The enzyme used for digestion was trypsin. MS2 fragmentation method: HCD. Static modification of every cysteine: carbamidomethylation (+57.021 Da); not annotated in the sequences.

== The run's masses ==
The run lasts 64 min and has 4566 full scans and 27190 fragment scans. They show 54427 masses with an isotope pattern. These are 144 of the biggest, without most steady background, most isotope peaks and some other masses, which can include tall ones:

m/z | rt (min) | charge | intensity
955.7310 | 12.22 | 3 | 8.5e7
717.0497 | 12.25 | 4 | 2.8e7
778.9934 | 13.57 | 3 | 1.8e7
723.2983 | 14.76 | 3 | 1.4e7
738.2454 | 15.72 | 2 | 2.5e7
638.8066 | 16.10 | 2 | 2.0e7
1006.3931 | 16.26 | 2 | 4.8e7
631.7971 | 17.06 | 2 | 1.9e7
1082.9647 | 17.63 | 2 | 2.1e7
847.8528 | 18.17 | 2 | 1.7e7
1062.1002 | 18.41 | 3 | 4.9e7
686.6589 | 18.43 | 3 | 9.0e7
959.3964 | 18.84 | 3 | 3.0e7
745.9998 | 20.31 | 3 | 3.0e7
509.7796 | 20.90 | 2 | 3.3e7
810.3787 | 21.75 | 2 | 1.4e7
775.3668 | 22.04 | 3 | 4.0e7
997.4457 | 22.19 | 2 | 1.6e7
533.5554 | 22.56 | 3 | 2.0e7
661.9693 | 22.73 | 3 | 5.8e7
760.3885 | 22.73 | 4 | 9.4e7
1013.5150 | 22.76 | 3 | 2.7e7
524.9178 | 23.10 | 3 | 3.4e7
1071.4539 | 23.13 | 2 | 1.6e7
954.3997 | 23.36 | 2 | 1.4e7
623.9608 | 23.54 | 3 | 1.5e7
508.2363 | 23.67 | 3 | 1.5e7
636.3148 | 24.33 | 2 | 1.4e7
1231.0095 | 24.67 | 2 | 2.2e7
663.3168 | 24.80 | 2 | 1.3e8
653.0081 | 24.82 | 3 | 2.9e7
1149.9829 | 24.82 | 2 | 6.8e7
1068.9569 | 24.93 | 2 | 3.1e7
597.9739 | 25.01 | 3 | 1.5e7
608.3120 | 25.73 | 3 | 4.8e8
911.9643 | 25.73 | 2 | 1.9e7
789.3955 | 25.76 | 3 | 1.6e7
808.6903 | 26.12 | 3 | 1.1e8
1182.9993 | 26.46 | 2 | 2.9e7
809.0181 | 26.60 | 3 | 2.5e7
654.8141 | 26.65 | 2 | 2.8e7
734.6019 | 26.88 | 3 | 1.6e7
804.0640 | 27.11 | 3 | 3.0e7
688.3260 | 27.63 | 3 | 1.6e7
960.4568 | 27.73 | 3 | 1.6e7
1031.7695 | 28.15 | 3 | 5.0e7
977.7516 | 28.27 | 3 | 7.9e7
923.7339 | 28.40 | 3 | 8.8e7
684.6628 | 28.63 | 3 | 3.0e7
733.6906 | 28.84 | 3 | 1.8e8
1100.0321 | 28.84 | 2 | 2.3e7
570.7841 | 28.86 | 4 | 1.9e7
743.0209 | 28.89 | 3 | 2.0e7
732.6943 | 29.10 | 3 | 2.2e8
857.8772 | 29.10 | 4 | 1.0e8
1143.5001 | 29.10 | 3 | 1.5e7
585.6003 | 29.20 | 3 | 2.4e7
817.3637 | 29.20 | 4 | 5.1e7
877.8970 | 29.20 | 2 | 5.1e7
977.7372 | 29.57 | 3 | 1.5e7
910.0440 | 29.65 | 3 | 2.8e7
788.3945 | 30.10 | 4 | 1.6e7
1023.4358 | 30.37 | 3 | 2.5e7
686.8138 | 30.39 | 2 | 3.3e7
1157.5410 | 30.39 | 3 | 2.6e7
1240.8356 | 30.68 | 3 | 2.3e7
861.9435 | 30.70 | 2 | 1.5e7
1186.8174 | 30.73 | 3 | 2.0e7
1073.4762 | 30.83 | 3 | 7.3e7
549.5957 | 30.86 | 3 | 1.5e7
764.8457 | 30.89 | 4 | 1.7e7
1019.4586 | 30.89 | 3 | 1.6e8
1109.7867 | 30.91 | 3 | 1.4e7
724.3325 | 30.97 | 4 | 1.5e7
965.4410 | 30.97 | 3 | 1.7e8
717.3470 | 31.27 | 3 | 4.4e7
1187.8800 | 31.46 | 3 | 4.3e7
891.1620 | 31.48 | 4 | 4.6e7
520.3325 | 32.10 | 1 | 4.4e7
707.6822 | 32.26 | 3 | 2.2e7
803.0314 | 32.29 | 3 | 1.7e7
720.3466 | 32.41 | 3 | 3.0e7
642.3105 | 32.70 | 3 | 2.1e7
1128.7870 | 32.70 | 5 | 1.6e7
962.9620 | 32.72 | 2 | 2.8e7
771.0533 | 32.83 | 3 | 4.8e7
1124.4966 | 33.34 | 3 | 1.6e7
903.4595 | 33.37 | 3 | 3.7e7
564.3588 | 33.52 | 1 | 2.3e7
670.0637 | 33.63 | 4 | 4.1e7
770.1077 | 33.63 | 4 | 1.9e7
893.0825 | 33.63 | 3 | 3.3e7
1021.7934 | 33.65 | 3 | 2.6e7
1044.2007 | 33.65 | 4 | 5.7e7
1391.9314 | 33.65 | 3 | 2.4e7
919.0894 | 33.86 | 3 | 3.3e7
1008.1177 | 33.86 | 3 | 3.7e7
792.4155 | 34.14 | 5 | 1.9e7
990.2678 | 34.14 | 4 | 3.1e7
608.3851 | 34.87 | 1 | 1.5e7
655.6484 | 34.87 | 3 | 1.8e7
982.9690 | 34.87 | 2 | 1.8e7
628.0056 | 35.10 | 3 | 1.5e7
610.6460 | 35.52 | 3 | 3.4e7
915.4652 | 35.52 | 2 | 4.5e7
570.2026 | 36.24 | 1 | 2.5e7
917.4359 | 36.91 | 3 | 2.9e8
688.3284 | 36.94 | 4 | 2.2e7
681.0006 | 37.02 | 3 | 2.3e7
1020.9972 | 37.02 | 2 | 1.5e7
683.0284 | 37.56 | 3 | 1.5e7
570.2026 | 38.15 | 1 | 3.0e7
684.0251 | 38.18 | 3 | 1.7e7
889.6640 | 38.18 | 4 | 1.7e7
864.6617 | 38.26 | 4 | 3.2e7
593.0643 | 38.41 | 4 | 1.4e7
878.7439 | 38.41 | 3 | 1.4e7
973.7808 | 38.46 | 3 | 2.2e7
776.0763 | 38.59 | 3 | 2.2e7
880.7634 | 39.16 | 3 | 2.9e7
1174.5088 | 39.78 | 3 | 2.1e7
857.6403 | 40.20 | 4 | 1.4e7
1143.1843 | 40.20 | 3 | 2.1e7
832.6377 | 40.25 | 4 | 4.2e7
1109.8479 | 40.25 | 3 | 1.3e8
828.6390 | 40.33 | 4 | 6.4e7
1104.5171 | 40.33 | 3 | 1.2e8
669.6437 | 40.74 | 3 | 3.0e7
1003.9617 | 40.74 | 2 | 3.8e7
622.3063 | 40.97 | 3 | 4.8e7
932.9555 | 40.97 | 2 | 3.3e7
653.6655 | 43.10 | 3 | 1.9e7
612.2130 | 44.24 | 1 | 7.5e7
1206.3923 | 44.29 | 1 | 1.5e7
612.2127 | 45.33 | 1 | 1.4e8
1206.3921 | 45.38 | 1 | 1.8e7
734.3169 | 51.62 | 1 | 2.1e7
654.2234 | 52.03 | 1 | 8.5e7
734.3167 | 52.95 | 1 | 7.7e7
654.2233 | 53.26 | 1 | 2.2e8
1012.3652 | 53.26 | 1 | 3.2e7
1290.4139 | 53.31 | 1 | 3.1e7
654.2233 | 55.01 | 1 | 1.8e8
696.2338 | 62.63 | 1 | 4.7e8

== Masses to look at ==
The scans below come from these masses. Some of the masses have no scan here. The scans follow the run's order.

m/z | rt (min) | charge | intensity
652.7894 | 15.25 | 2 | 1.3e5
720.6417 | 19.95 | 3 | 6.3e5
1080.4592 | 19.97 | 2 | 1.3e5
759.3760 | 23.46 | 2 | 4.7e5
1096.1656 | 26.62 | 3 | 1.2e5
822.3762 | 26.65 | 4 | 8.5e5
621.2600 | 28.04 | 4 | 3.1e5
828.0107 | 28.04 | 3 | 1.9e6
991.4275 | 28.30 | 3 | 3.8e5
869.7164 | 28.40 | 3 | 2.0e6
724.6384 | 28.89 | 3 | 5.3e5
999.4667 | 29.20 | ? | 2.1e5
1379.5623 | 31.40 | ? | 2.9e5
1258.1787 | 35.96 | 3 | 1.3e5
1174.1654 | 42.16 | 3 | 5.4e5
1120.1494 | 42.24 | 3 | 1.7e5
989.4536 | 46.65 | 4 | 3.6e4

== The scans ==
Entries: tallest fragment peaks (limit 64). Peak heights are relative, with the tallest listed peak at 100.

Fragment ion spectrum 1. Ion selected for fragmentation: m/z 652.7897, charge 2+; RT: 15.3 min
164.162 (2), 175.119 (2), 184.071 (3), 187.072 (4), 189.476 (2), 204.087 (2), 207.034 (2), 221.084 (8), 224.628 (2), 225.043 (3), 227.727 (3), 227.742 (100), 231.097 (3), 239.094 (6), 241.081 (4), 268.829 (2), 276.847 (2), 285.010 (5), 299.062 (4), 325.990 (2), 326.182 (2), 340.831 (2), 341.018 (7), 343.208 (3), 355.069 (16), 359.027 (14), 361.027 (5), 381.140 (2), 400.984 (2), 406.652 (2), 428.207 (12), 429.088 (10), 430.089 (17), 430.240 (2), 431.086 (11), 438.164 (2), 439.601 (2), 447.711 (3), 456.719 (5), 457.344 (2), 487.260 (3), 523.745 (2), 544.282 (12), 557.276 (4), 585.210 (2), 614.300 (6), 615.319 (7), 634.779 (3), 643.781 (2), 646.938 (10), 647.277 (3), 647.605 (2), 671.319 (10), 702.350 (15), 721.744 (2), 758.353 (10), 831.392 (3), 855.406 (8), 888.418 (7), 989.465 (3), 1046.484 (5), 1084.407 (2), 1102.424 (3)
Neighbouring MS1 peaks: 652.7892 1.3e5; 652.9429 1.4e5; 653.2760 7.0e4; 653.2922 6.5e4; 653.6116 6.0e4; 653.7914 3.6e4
Best match: EEGTGESAGGSPAR
Certainty: 0.99
Fragment assignments: 175.119 is y1 | 231.097 is a2 | 241.081 is b2-H2O | 326.182 is y3-NH3 | 343.208 is y3 | 430.240 is y4 | 487.260 is y5 | 523.745 is y12++ | 544.282 is y6 | 585.210 is b6-H2O | 615.319 is y7 | 643.781 is prec-H2O++ | 702.350 is y8 | 831.392 is y9 | 888.418 is y10 | 989.465 is y11 | 1046.484 is y12
Likely co-fragmented peptide: GGGGGGNNGGSGGASGPSGGGGGGGPR/3 at m/z 652.61, with 557.276 is y7 | 614.300 is y8 | 671.319 is y9 | 758.353 is y10 | 855.406 is y11

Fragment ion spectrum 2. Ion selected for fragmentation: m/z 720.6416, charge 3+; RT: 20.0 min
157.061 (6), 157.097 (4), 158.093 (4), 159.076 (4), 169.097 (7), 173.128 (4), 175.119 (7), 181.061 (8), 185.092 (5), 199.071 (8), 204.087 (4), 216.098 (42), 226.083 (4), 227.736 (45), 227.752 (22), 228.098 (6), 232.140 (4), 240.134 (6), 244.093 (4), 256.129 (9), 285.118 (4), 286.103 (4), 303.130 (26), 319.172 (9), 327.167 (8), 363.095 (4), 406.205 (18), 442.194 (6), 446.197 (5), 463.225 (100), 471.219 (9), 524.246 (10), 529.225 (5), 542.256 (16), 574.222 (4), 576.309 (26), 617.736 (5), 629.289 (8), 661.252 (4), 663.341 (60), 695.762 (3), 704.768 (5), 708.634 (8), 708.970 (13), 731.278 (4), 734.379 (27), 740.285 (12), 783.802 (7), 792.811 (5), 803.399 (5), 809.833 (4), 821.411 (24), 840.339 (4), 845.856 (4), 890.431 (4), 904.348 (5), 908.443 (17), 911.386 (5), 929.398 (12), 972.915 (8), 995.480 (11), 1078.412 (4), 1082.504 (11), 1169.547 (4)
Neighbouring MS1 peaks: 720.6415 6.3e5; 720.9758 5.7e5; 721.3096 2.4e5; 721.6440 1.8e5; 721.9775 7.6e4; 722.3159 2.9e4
Best match: SQSPAASDCSSSSSSASLGSSGR
Certainty: 0.99
Fragment assignments: 157.097 is int SP-CO | 158.093 is y1-NH3 | 159.076 is int AS | 169.097 is int PA | 175.119 is y1 | 185.092 is int SP | 199.071 is b2-NH3 | 216.098 is b2 | 232.140 is y2 | 240.134 is int PAA | 256.129 is int SPA | 285.118 is b3-H2O | 286.103 is b3-NH3 | 303.130 is b3 | 319.172 is y3 | 327.167 is int SPAA | 363.095 is int SDC | 406.205 is y4 | 442.194 is int PAASD | 446.197 is y5-NH3 | 463.225 is y5 | 471.219 is b5 | 524.246 is b6-H2O | 542.256 is b6 | 576.309 is y6 | 629.289 is b7 | 663.341 is y7 | 734.379 is y8 | 803.399 is y9-H2O | 809.833 is y17++ | 821.411 is y9 | 890.431 is y10-H2O | 904.348 is b9 | 908.443 is y10 | 929.398 is y20++ | 972.915 is y21++ | 995.480 is y11 | 1078.412 is b11 | 1082.504 is y12 | 1169.547 is y13

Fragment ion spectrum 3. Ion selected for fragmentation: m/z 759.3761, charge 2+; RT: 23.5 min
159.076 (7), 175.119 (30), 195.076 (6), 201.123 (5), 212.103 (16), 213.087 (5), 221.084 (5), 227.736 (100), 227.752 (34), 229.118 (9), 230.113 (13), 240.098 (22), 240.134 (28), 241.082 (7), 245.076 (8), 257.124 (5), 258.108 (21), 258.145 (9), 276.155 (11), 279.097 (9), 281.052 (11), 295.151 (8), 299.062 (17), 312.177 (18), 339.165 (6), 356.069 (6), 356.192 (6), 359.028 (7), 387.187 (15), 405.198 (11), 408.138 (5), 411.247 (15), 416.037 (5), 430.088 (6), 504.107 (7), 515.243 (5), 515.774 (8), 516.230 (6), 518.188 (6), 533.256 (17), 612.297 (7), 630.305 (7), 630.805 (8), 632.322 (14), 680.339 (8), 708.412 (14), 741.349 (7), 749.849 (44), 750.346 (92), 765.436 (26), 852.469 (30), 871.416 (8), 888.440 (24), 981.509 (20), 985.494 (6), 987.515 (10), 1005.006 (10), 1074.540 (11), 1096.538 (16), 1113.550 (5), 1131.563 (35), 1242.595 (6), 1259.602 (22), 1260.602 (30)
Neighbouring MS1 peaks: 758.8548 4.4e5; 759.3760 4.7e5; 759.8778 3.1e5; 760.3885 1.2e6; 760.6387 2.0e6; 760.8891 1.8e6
Best match: GTVEGSVQQVQEEK
Certainty: 0.99
Fragment assignments: 159.076 is b2 | 240.134 is b3-H2O | 258.145 is b3 | 276.155 is y2 | 356.192 is int VQQ | 387.187 is b4 | 405.198 is y3 | 515.243 is y4-H2O | 516.230 is y4-NH3 | 533.256 is y4 | 612.297 is b7-H2O | 630.305 is b7 | 630.805 is y11++ | 632.322 is y5 | 680.339 is y12++ | 871.416 is y7-NH3 | 888.440 is y7 | 985.494 is b10 | 987.515 is y8 | 1074.540 is y9 | 1113.550 is b11 | 1131.563 is y10 | 1242.595 is b12 | 1260.602 is y11
Likely co-fragmented peptide: QEYDESGPSIVHR/2 at m/z 758.85, with 175.119 is y1 | 258.108 is b2 | 312.177 is y2 | 411.247 is y3 | 708.412 is y6 | 765.436 is y7 | 852.469 is y8 | 981.509 is y9 | 1096.538 is y10 | 1259.602 is y11

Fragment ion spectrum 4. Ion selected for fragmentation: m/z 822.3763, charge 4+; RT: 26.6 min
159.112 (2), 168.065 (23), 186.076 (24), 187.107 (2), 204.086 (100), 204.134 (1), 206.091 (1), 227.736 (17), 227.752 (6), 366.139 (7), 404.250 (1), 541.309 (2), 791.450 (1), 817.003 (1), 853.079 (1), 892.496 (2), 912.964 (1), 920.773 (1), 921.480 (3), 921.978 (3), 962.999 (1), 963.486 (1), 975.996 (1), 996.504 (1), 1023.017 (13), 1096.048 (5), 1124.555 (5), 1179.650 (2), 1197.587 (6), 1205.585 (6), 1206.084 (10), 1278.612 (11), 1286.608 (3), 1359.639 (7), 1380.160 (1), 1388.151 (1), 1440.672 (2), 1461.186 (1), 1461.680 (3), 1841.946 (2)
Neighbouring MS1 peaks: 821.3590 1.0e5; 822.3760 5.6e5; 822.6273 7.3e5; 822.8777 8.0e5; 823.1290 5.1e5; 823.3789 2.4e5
Best match: SVAQN[Glycan:HexNAc4Hex3Fuc1]YSSITHLHSIGK
Certainty: 0.90
Fragment assignments: 159.112 is y3++ | 168.065 is HexNAc-2H2O oxonium | 186.076 is HexNAc-H2O oxonium | 187.107 is b2 | 204.086 is HexNAc oxonium | 204.134 is y2 | 366.139 is HexHexNAc oxonium | 404.250 is y4 | 541.309 is y5 | 791.450 is y7 | 892.496 is y8 | 921.480 is Y0++ | 921.978 is Y0++ isotope | 1023.017 is Y1++ | 1096.048 is Y1+Fuc++ | 1124.555 is Y2++ | 1179.650 is y11 | 1197.587 is Y2+Fuc++ | 1205.585 is Y3++ | 1206.084 is Y3++ isotope | 1286.608 is Y4++ | 1841.946 is Y0

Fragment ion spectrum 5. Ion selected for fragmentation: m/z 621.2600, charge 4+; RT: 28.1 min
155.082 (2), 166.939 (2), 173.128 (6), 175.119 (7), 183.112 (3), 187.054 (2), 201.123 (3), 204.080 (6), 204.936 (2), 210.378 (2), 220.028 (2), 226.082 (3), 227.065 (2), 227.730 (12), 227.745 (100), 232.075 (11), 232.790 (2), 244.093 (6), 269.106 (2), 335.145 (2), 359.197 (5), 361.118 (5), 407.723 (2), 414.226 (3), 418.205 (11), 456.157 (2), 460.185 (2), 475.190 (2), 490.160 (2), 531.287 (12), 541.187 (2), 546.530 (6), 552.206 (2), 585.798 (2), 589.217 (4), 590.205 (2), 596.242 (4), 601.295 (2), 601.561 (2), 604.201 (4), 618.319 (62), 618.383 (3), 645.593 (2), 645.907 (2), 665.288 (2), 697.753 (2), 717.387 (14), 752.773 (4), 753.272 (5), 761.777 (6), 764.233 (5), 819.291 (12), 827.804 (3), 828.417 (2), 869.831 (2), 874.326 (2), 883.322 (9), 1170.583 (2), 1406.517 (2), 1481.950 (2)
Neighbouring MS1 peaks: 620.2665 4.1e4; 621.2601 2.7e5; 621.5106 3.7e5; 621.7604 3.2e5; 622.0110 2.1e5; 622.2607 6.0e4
Best match: CAEENCFMHQSQDQVSLNER
Certainty: 0.99
Fragment assignments: 173.128 is int SL-CO | 175.119 is y1 | 183.112 is int SL-H2O | 201.123 is int SL | 204.080 is a2 | 226.082 is int EN-H2O | 232.075 is b2 | 244.093 is int EN | 269.106 is int MH | 359.197 is y6++ | 361.118 is b3 | 414.226 is y7-H2O++ | 418.205 is y3 | 490.160 is b4 | 531.287 is y4 | 590.205 is b9++ | 601.295 is y5-NH3 | 604.201 is b5 | 618.319 is y5 | 697.753 is b11++ | 717.387 is y6 | 752.773 is b12-H2O++ | 753.272 is b12-NH3++ | 761.777 is b12++ | 764.233 is b6 | 819.291 is b13++ | 828.417 is y7-NH3 | 883.322 is b14++

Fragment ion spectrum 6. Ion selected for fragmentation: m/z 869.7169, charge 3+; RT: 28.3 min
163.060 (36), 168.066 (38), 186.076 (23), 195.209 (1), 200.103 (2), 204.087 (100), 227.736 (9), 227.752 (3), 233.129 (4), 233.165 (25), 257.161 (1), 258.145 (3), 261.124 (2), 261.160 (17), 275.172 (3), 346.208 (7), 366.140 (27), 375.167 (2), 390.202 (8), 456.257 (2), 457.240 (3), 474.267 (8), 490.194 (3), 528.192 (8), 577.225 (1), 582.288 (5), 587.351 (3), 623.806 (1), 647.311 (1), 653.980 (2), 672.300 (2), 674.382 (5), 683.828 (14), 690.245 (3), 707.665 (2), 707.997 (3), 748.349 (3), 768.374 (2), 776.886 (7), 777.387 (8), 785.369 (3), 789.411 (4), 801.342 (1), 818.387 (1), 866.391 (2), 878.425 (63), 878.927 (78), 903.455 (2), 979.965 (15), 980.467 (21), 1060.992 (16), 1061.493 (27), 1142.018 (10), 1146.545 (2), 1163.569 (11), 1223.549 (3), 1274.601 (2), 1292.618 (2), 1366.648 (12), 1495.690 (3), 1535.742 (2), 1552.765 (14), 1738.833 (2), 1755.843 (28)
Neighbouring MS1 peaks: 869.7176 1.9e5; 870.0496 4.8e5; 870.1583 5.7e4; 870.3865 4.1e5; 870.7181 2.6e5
Best match: FLEPYN[Glycan:HexNAc2Hex4]DSIQAQK
Certainty: 0.90
Fragment assignments: 168.066 is HexNAc-2H2O oxonium | 186.076 is HexNAc-H2O oxonium | 200.103 is int QA | 204.087 is HexNAc oxonium | 233.129 is int PY-CO | 233.165 is a2 | 257.161 is y2-H2O | 258.145 is y2-NH3 | 261.124 is int PY | 261.160 is b2 | 275.172 is y2 | 346.208 is y3 | 366.140 is HexHexNAc oxonium | 375.167 is int PYN | 390.202 is b3 | 456.257 is y4-H2O | 457.240 is y4-NH3 | 474.267 is y4 | 490.194 is int PYND | 528.192 is Hex2HexNAc oxonium | 577.225 is int PYNDS | 582.288 is y10++ | 587.351 is y5 | 674.382 is y6 | 707.665 is Y3+++ | 707.997 is Y3+++ isotope | 776.886 is Y0++ | 777.387 is Y0++ isotope | 789.411 is y7 | 878.425 is Y1++ | 878.927 is Y1++ isotope | 903.455 is y8 | 979.965 is Y2++ | 980.467 is Y2++ isotope | 1060.992 is Y3++ | 1061.493 is b9-H2O | 1142.018 is Y4++ | 1146.545 is y10-NH3 | 1163.569 is y10 | 1274.601 is y11-H2O | 1292.618 is y11 | 1552.765 is Y0 | 1755.843 is Y1

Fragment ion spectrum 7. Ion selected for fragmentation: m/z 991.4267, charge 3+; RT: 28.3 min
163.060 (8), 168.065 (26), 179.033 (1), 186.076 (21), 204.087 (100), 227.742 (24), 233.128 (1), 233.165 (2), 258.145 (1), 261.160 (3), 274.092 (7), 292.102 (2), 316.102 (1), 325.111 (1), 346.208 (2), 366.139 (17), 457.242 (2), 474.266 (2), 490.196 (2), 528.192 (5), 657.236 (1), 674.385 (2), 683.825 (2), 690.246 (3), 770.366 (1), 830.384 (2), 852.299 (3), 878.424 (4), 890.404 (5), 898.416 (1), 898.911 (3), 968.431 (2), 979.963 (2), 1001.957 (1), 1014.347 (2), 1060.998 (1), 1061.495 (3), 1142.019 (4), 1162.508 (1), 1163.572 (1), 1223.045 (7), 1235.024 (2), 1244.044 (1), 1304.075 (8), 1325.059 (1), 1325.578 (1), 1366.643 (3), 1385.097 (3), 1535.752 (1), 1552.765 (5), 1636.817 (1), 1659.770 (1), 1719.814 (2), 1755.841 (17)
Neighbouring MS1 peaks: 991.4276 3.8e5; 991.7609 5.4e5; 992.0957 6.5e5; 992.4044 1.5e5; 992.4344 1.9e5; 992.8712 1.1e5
Best match: FLEPYNDSIQAQK plus an N-glycan near 1420 Da; its composition is open
Certainty: 0.90
Fragment assignments: 168.065 is HexNAc-2H2O oxonium | 186.076 is HexNAc-H2O oxonium | 204.087 is HexNAc oxonium | 233.165 is a2 | 258.145 is y2-NH3 | 261.160 is b2 | 346.208 is y3 | 366.139 is HexHexNAc oxonium | 457.242 is y4-NH3 | 474.266 is y4 | 490.196 is int PYND | 528.192 is Hex2HexNAc oxonium | 674.385 is y6 | 878.424 is Y1++ | 979.963 is Y2++ | 1060.998 is Y3++ | 1061.495 is b9-H2O | 1142.019 is Y4++ | 1163.572 is y10 | 1223.045 is Y5++ | 1552.765 is Y0 | 1755.841 is Y1

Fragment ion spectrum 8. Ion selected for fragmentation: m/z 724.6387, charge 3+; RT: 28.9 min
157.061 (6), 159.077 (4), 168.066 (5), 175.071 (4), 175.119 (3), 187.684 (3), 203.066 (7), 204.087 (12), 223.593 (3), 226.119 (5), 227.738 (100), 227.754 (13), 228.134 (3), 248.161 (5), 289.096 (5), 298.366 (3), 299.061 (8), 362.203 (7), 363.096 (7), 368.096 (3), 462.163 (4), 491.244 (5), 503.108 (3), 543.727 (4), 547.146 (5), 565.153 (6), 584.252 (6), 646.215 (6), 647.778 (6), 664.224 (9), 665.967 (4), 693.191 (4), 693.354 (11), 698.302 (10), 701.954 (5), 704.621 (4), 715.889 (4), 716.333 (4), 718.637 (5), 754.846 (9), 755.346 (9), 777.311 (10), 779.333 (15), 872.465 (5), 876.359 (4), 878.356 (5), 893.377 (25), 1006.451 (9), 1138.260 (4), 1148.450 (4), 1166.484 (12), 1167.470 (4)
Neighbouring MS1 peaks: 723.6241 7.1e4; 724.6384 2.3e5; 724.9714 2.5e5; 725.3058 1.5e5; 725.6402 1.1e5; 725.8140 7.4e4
Best match: SDSCDVLTGACLNCQENTK
Certainty: 0.98
Fragment assignments: 175.071 is a2 | 203.066 is b2 | 248.161 is y2 | 289.096 is int GAC | 362.203 is y3 | 363.096 is int DSC | 462.163 is int SCDV | 491.244 is y4 | 547.146 is b5-H2O | 565.153 is b5 | 646.215 is b6-H2O | 647.778 is y11++ | 664.224 is b6 | 698.302 is y12++ | 718.637 is prec-H2O+++ | 754.846 is y13++ | 755.346 is y13++ isotope | 777.311 is b7 | 779.333 is y6 | 876.359 is y7-NH3 | 878.356 is b8 | 893.377 is y7 | 1166.484 is y9

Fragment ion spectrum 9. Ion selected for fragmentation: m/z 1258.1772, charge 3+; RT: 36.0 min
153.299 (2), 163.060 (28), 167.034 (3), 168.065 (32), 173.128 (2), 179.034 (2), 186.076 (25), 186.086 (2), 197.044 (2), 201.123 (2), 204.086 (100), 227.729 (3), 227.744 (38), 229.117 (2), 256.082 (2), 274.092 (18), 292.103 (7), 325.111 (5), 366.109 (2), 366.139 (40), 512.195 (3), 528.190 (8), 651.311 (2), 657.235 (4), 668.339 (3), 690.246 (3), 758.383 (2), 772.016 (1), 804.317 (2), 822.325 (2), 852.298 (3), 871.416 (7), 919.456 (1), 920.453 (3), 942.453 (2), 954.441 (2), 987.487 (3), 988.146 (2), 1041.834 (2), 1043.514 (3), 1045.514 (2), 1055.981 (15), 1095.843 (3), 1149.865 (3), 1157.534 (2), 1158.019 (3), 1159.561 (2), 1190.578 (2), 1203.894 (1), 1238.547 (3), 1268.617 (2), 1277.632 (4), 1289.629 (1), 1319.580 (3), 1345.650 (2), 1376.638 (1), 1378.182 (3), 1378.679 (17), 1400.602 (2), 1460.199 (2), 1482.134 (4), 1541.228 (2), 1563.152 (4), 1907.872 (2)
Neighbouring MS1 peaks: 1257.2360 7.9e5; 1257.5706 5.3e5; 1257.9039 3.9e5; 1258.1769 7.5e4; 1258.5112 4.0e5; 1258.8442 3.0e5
Best match: SLDNDNYVFTAPYFNK with an N-glycan of about 1865 Da, composition not settled
Certainty: 0.90
Fragment assignments: 168.065 is HexNAc-2H2O oxonium | 173.128 is a2 | 186.076 is HexNAc-H2O oxonium | 201.123 is b2 | 204.086 is HexNAc oxonium | 229.117 is int LD | 366.139 is HexHexNAc oxonium | 528.190 is Hex2HexNAc oxonium | 651.311 is y5-NH3 | 668.339 is y5 | 772.016 is Y2+++ | 804.317 is b7-H2O | 822.325 is b7 | 954.441 is Y0++ | 987.487 is y8 | 1055.981 is Y1++ | 1157.534 is Y2++ | 1238.547 is Y3++ | 1319.580 is b12-H2O | 1345.650 is y11-H2O | 1400.602 is Y5++ | 1907.872 is Y0

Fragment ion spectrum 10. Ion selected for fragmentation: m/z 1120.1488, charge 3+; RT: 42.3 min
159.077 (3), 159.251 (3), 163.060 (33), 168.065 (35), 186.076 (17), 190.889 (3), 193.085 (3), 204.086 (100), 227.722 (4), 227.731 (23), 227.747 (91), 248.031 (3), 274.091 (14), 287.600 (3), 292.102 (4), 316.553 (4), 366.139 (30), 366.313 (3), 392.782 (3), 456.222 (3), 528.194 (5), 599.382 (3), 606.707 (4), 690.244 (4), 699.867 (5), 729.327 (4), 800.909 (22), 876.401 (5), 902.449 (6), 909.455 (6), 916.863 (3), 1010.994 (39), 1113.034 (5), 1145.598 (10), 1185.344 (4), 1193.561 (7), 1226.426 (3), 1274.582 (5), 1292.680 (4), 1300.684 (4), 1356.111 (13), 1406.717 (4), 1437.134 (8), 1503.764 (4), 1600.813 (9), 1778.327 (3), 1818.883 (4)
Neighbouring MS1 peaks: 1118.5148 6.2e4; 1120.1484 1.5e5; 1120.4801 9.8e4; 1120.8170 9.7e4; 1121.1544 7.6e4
Best match: SAFDPPNFPICLLGNR plus an N-glycan near 1541 Da; its composition is open
Certainty: 0.90
Fragment assignments: 159.077 is b2 | 168.065 is HexNAc-2H2O oxonium | 186.076 is HexNAc-H2O oxonium | 204.086 is HexNAc oxonium | 366.139 is HexHexNAc oxonium | 456.222 is int PPNF | 528.194 is Hex2HexNAc oxonium | 729.327 is b7 | 876.401 is b8 | 909.455 is Y0++ | 1010.994 is Y1++ | 1193.561 is Y3++ | 1274.582 is Y4++ | 1300.684 is y11

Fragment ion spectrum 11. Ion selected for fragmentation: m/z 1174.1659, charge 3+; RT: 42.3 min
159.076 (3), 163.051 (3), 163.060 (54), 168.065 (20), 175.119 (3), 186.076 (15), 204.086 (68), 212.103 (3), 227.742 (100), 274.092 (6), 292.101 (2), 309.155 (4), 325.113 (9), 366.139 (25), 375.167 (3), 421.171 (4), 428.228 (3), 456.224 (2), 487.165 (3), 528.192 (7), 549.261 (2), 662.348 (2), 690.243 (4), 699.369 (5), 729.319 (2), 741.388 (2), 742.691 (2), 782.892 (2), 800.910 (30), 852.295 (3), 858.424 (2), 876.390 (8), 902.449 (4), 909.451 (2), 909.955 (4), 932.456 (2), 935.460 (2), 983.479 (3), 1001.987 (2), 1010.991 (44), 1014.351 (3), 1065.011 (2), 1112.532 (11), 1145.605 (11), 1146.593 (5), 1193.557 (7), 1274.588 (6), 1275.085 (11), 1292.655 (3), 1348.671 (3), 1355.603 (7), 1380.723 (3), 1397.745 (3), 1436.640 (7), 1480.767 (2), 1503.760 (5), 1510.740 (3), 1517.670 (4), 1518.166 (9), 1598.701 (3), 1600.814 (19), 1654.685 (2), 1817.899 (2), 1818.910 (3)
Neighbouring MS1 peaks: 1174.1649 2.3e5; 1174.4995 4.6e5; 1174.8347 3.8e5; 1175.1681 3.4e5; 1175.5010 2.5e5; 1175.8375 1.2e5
Best match: SAFDPPNFPICLLGNR with an N-glycan of about 1703 Da, composition not settled
Certainty: 0.90
Fragment assignments: 159.076 is b2 | 168.065 is HexNAc-2H2O oxonium | 175.119 is y1 | 186.076 is HexNAc-H2O oxonium | 204.086 is HexNAc oxonium | 212.103 is int PN | 309.155 is int PPN | 366.139 is HexHexNAc oxonium | 421.171 is b4 | 456.224 is int PPNF | 528.192 is Hex2HexNAc oxonium | 699.369 is y12++ | 729.319 is b7 | 876.390 is b8 | 909.451 is Y0++ | 909.955 is Y0++ isotope | 1010.991 is Y1++ | 1112.532 is Y2++ | 1193.557 is Y3++ | 1274.588 is Y4++ | 1275.085 is Y4++ isotope | 1355.603 is Y5++ | 1397.745 is y12 | 1817.899 is Y0 | 1818.910 is Y0 isotope

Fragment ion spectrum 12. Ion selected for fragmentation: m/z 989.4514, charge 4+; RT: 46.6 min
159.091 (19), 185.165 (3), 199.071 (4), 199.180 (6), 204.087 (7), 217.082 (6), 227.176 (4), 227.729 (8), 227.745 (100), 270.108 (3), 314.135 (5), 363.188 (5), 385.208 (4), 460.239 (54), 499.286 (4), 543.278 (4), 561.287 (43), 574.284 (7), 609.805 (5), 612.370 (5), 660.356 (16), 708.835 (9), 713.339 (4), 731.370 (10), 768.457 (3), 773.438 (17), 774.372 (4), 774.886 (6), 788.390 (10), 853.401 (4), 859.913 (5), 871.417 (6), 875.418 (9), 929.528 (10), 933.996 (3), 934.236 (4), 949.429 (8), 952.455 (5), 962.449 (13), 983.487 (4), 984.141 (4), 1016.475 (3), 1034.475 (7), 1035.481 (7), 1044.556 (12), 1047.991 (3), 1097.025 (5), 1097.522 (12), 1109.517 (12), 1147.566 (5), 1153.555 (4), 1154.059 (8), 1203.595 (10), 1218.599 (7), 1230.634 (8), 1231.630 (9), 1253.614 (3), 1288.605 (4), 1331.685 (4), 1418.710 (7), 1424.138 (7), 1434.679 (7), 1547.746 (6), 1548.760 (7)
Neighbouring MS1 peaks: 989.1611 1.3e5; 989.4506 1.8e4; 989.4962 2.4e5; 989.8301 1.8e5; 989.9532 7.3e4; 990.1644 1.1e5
Best match: TGLQVIGVIENMSGFACPHCAECTNVFSSGGGEELAR
Certainty: 0.60
Fragment assignments: 499.286 is b5 | 612.370 is b6 | 731.370 is y7 | 768.457 is b8 | 788.390 is y8 | 875.418 is y9 | 962.449 is y10 | 1109.517 is y11
Likely co-fragmented peptide: ILGQEGDASYLASEISTWDGVIVTPSEK/3 at m/z 989.16, with 227.176 is b2 | 363.188 is y3 | 460.239 is y4 | 561.287 is y5 | 660.356 is y6 | 713.339 is b7 | 773.438 is y7 | 871.417 is b9 | 929.528 is y9 | 1034.475 is b10 | 1044.556 is y10 | 1147.566 is b11 | 1218.599 is b12 | 1230.634 is y11 | 1331.685 is y12 | 1418.710 is y13 | 1547.746 is b15

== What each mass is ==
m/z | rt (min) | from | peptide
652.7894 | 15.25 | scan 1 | EEGTGESAGGSPAR
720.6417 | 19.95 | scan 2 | SQSPAASDCSSSSSSASLGSSGR
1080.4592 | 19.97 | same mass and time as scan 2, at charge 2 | SQSPAASDCSSSSSSASLGSSGR
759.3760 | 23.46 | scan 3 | GTVEGSVQQVQEEK
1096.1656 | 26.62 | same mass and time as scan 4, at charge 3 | SVAQN[Glycan:HexNAc4Hex3Fuc1]YSSITHLHSIGK
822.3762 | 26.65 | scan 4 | SVAQN[Glycan:HexNAc4Hex3Fuc1]YSSITHLHSIGK
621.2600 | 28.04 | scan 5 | CAEENCFMHQSQDQVSLNER
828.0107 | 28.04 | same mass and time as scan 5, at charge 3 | CAEENCFMHQSQDQVSLNER
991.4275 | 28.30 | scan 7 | FLEPYNDSIQAQK carrying about 1420 Da of N-glycan of unsettled composition
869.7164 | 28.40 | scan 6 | FLEPYN[Glycan:HexNAc2Hex4]DSIQAQK
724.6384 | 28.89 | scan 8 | SDSCDVLTGACLNCQENTK
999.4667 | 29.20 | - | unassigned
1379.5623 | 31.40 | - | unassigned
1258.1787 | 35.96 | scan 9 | SLDNDNYVFTAPYFNK, glycosylated (about 1865 Da of glycan, composition uncertain)
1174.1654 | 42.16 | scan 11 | SAFDPPNFPICLLGNR plus an N-glycan near 1703 Da; its composition is open
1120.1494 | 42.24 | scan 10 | SAFDPPNFPICLLGNR plus an N-glycan near 1541 Da; its composition is open
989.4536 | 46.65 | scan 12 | TGLQVIGVIENMSGFACPHCAECTNVFSSGGGEELAR (uncertain)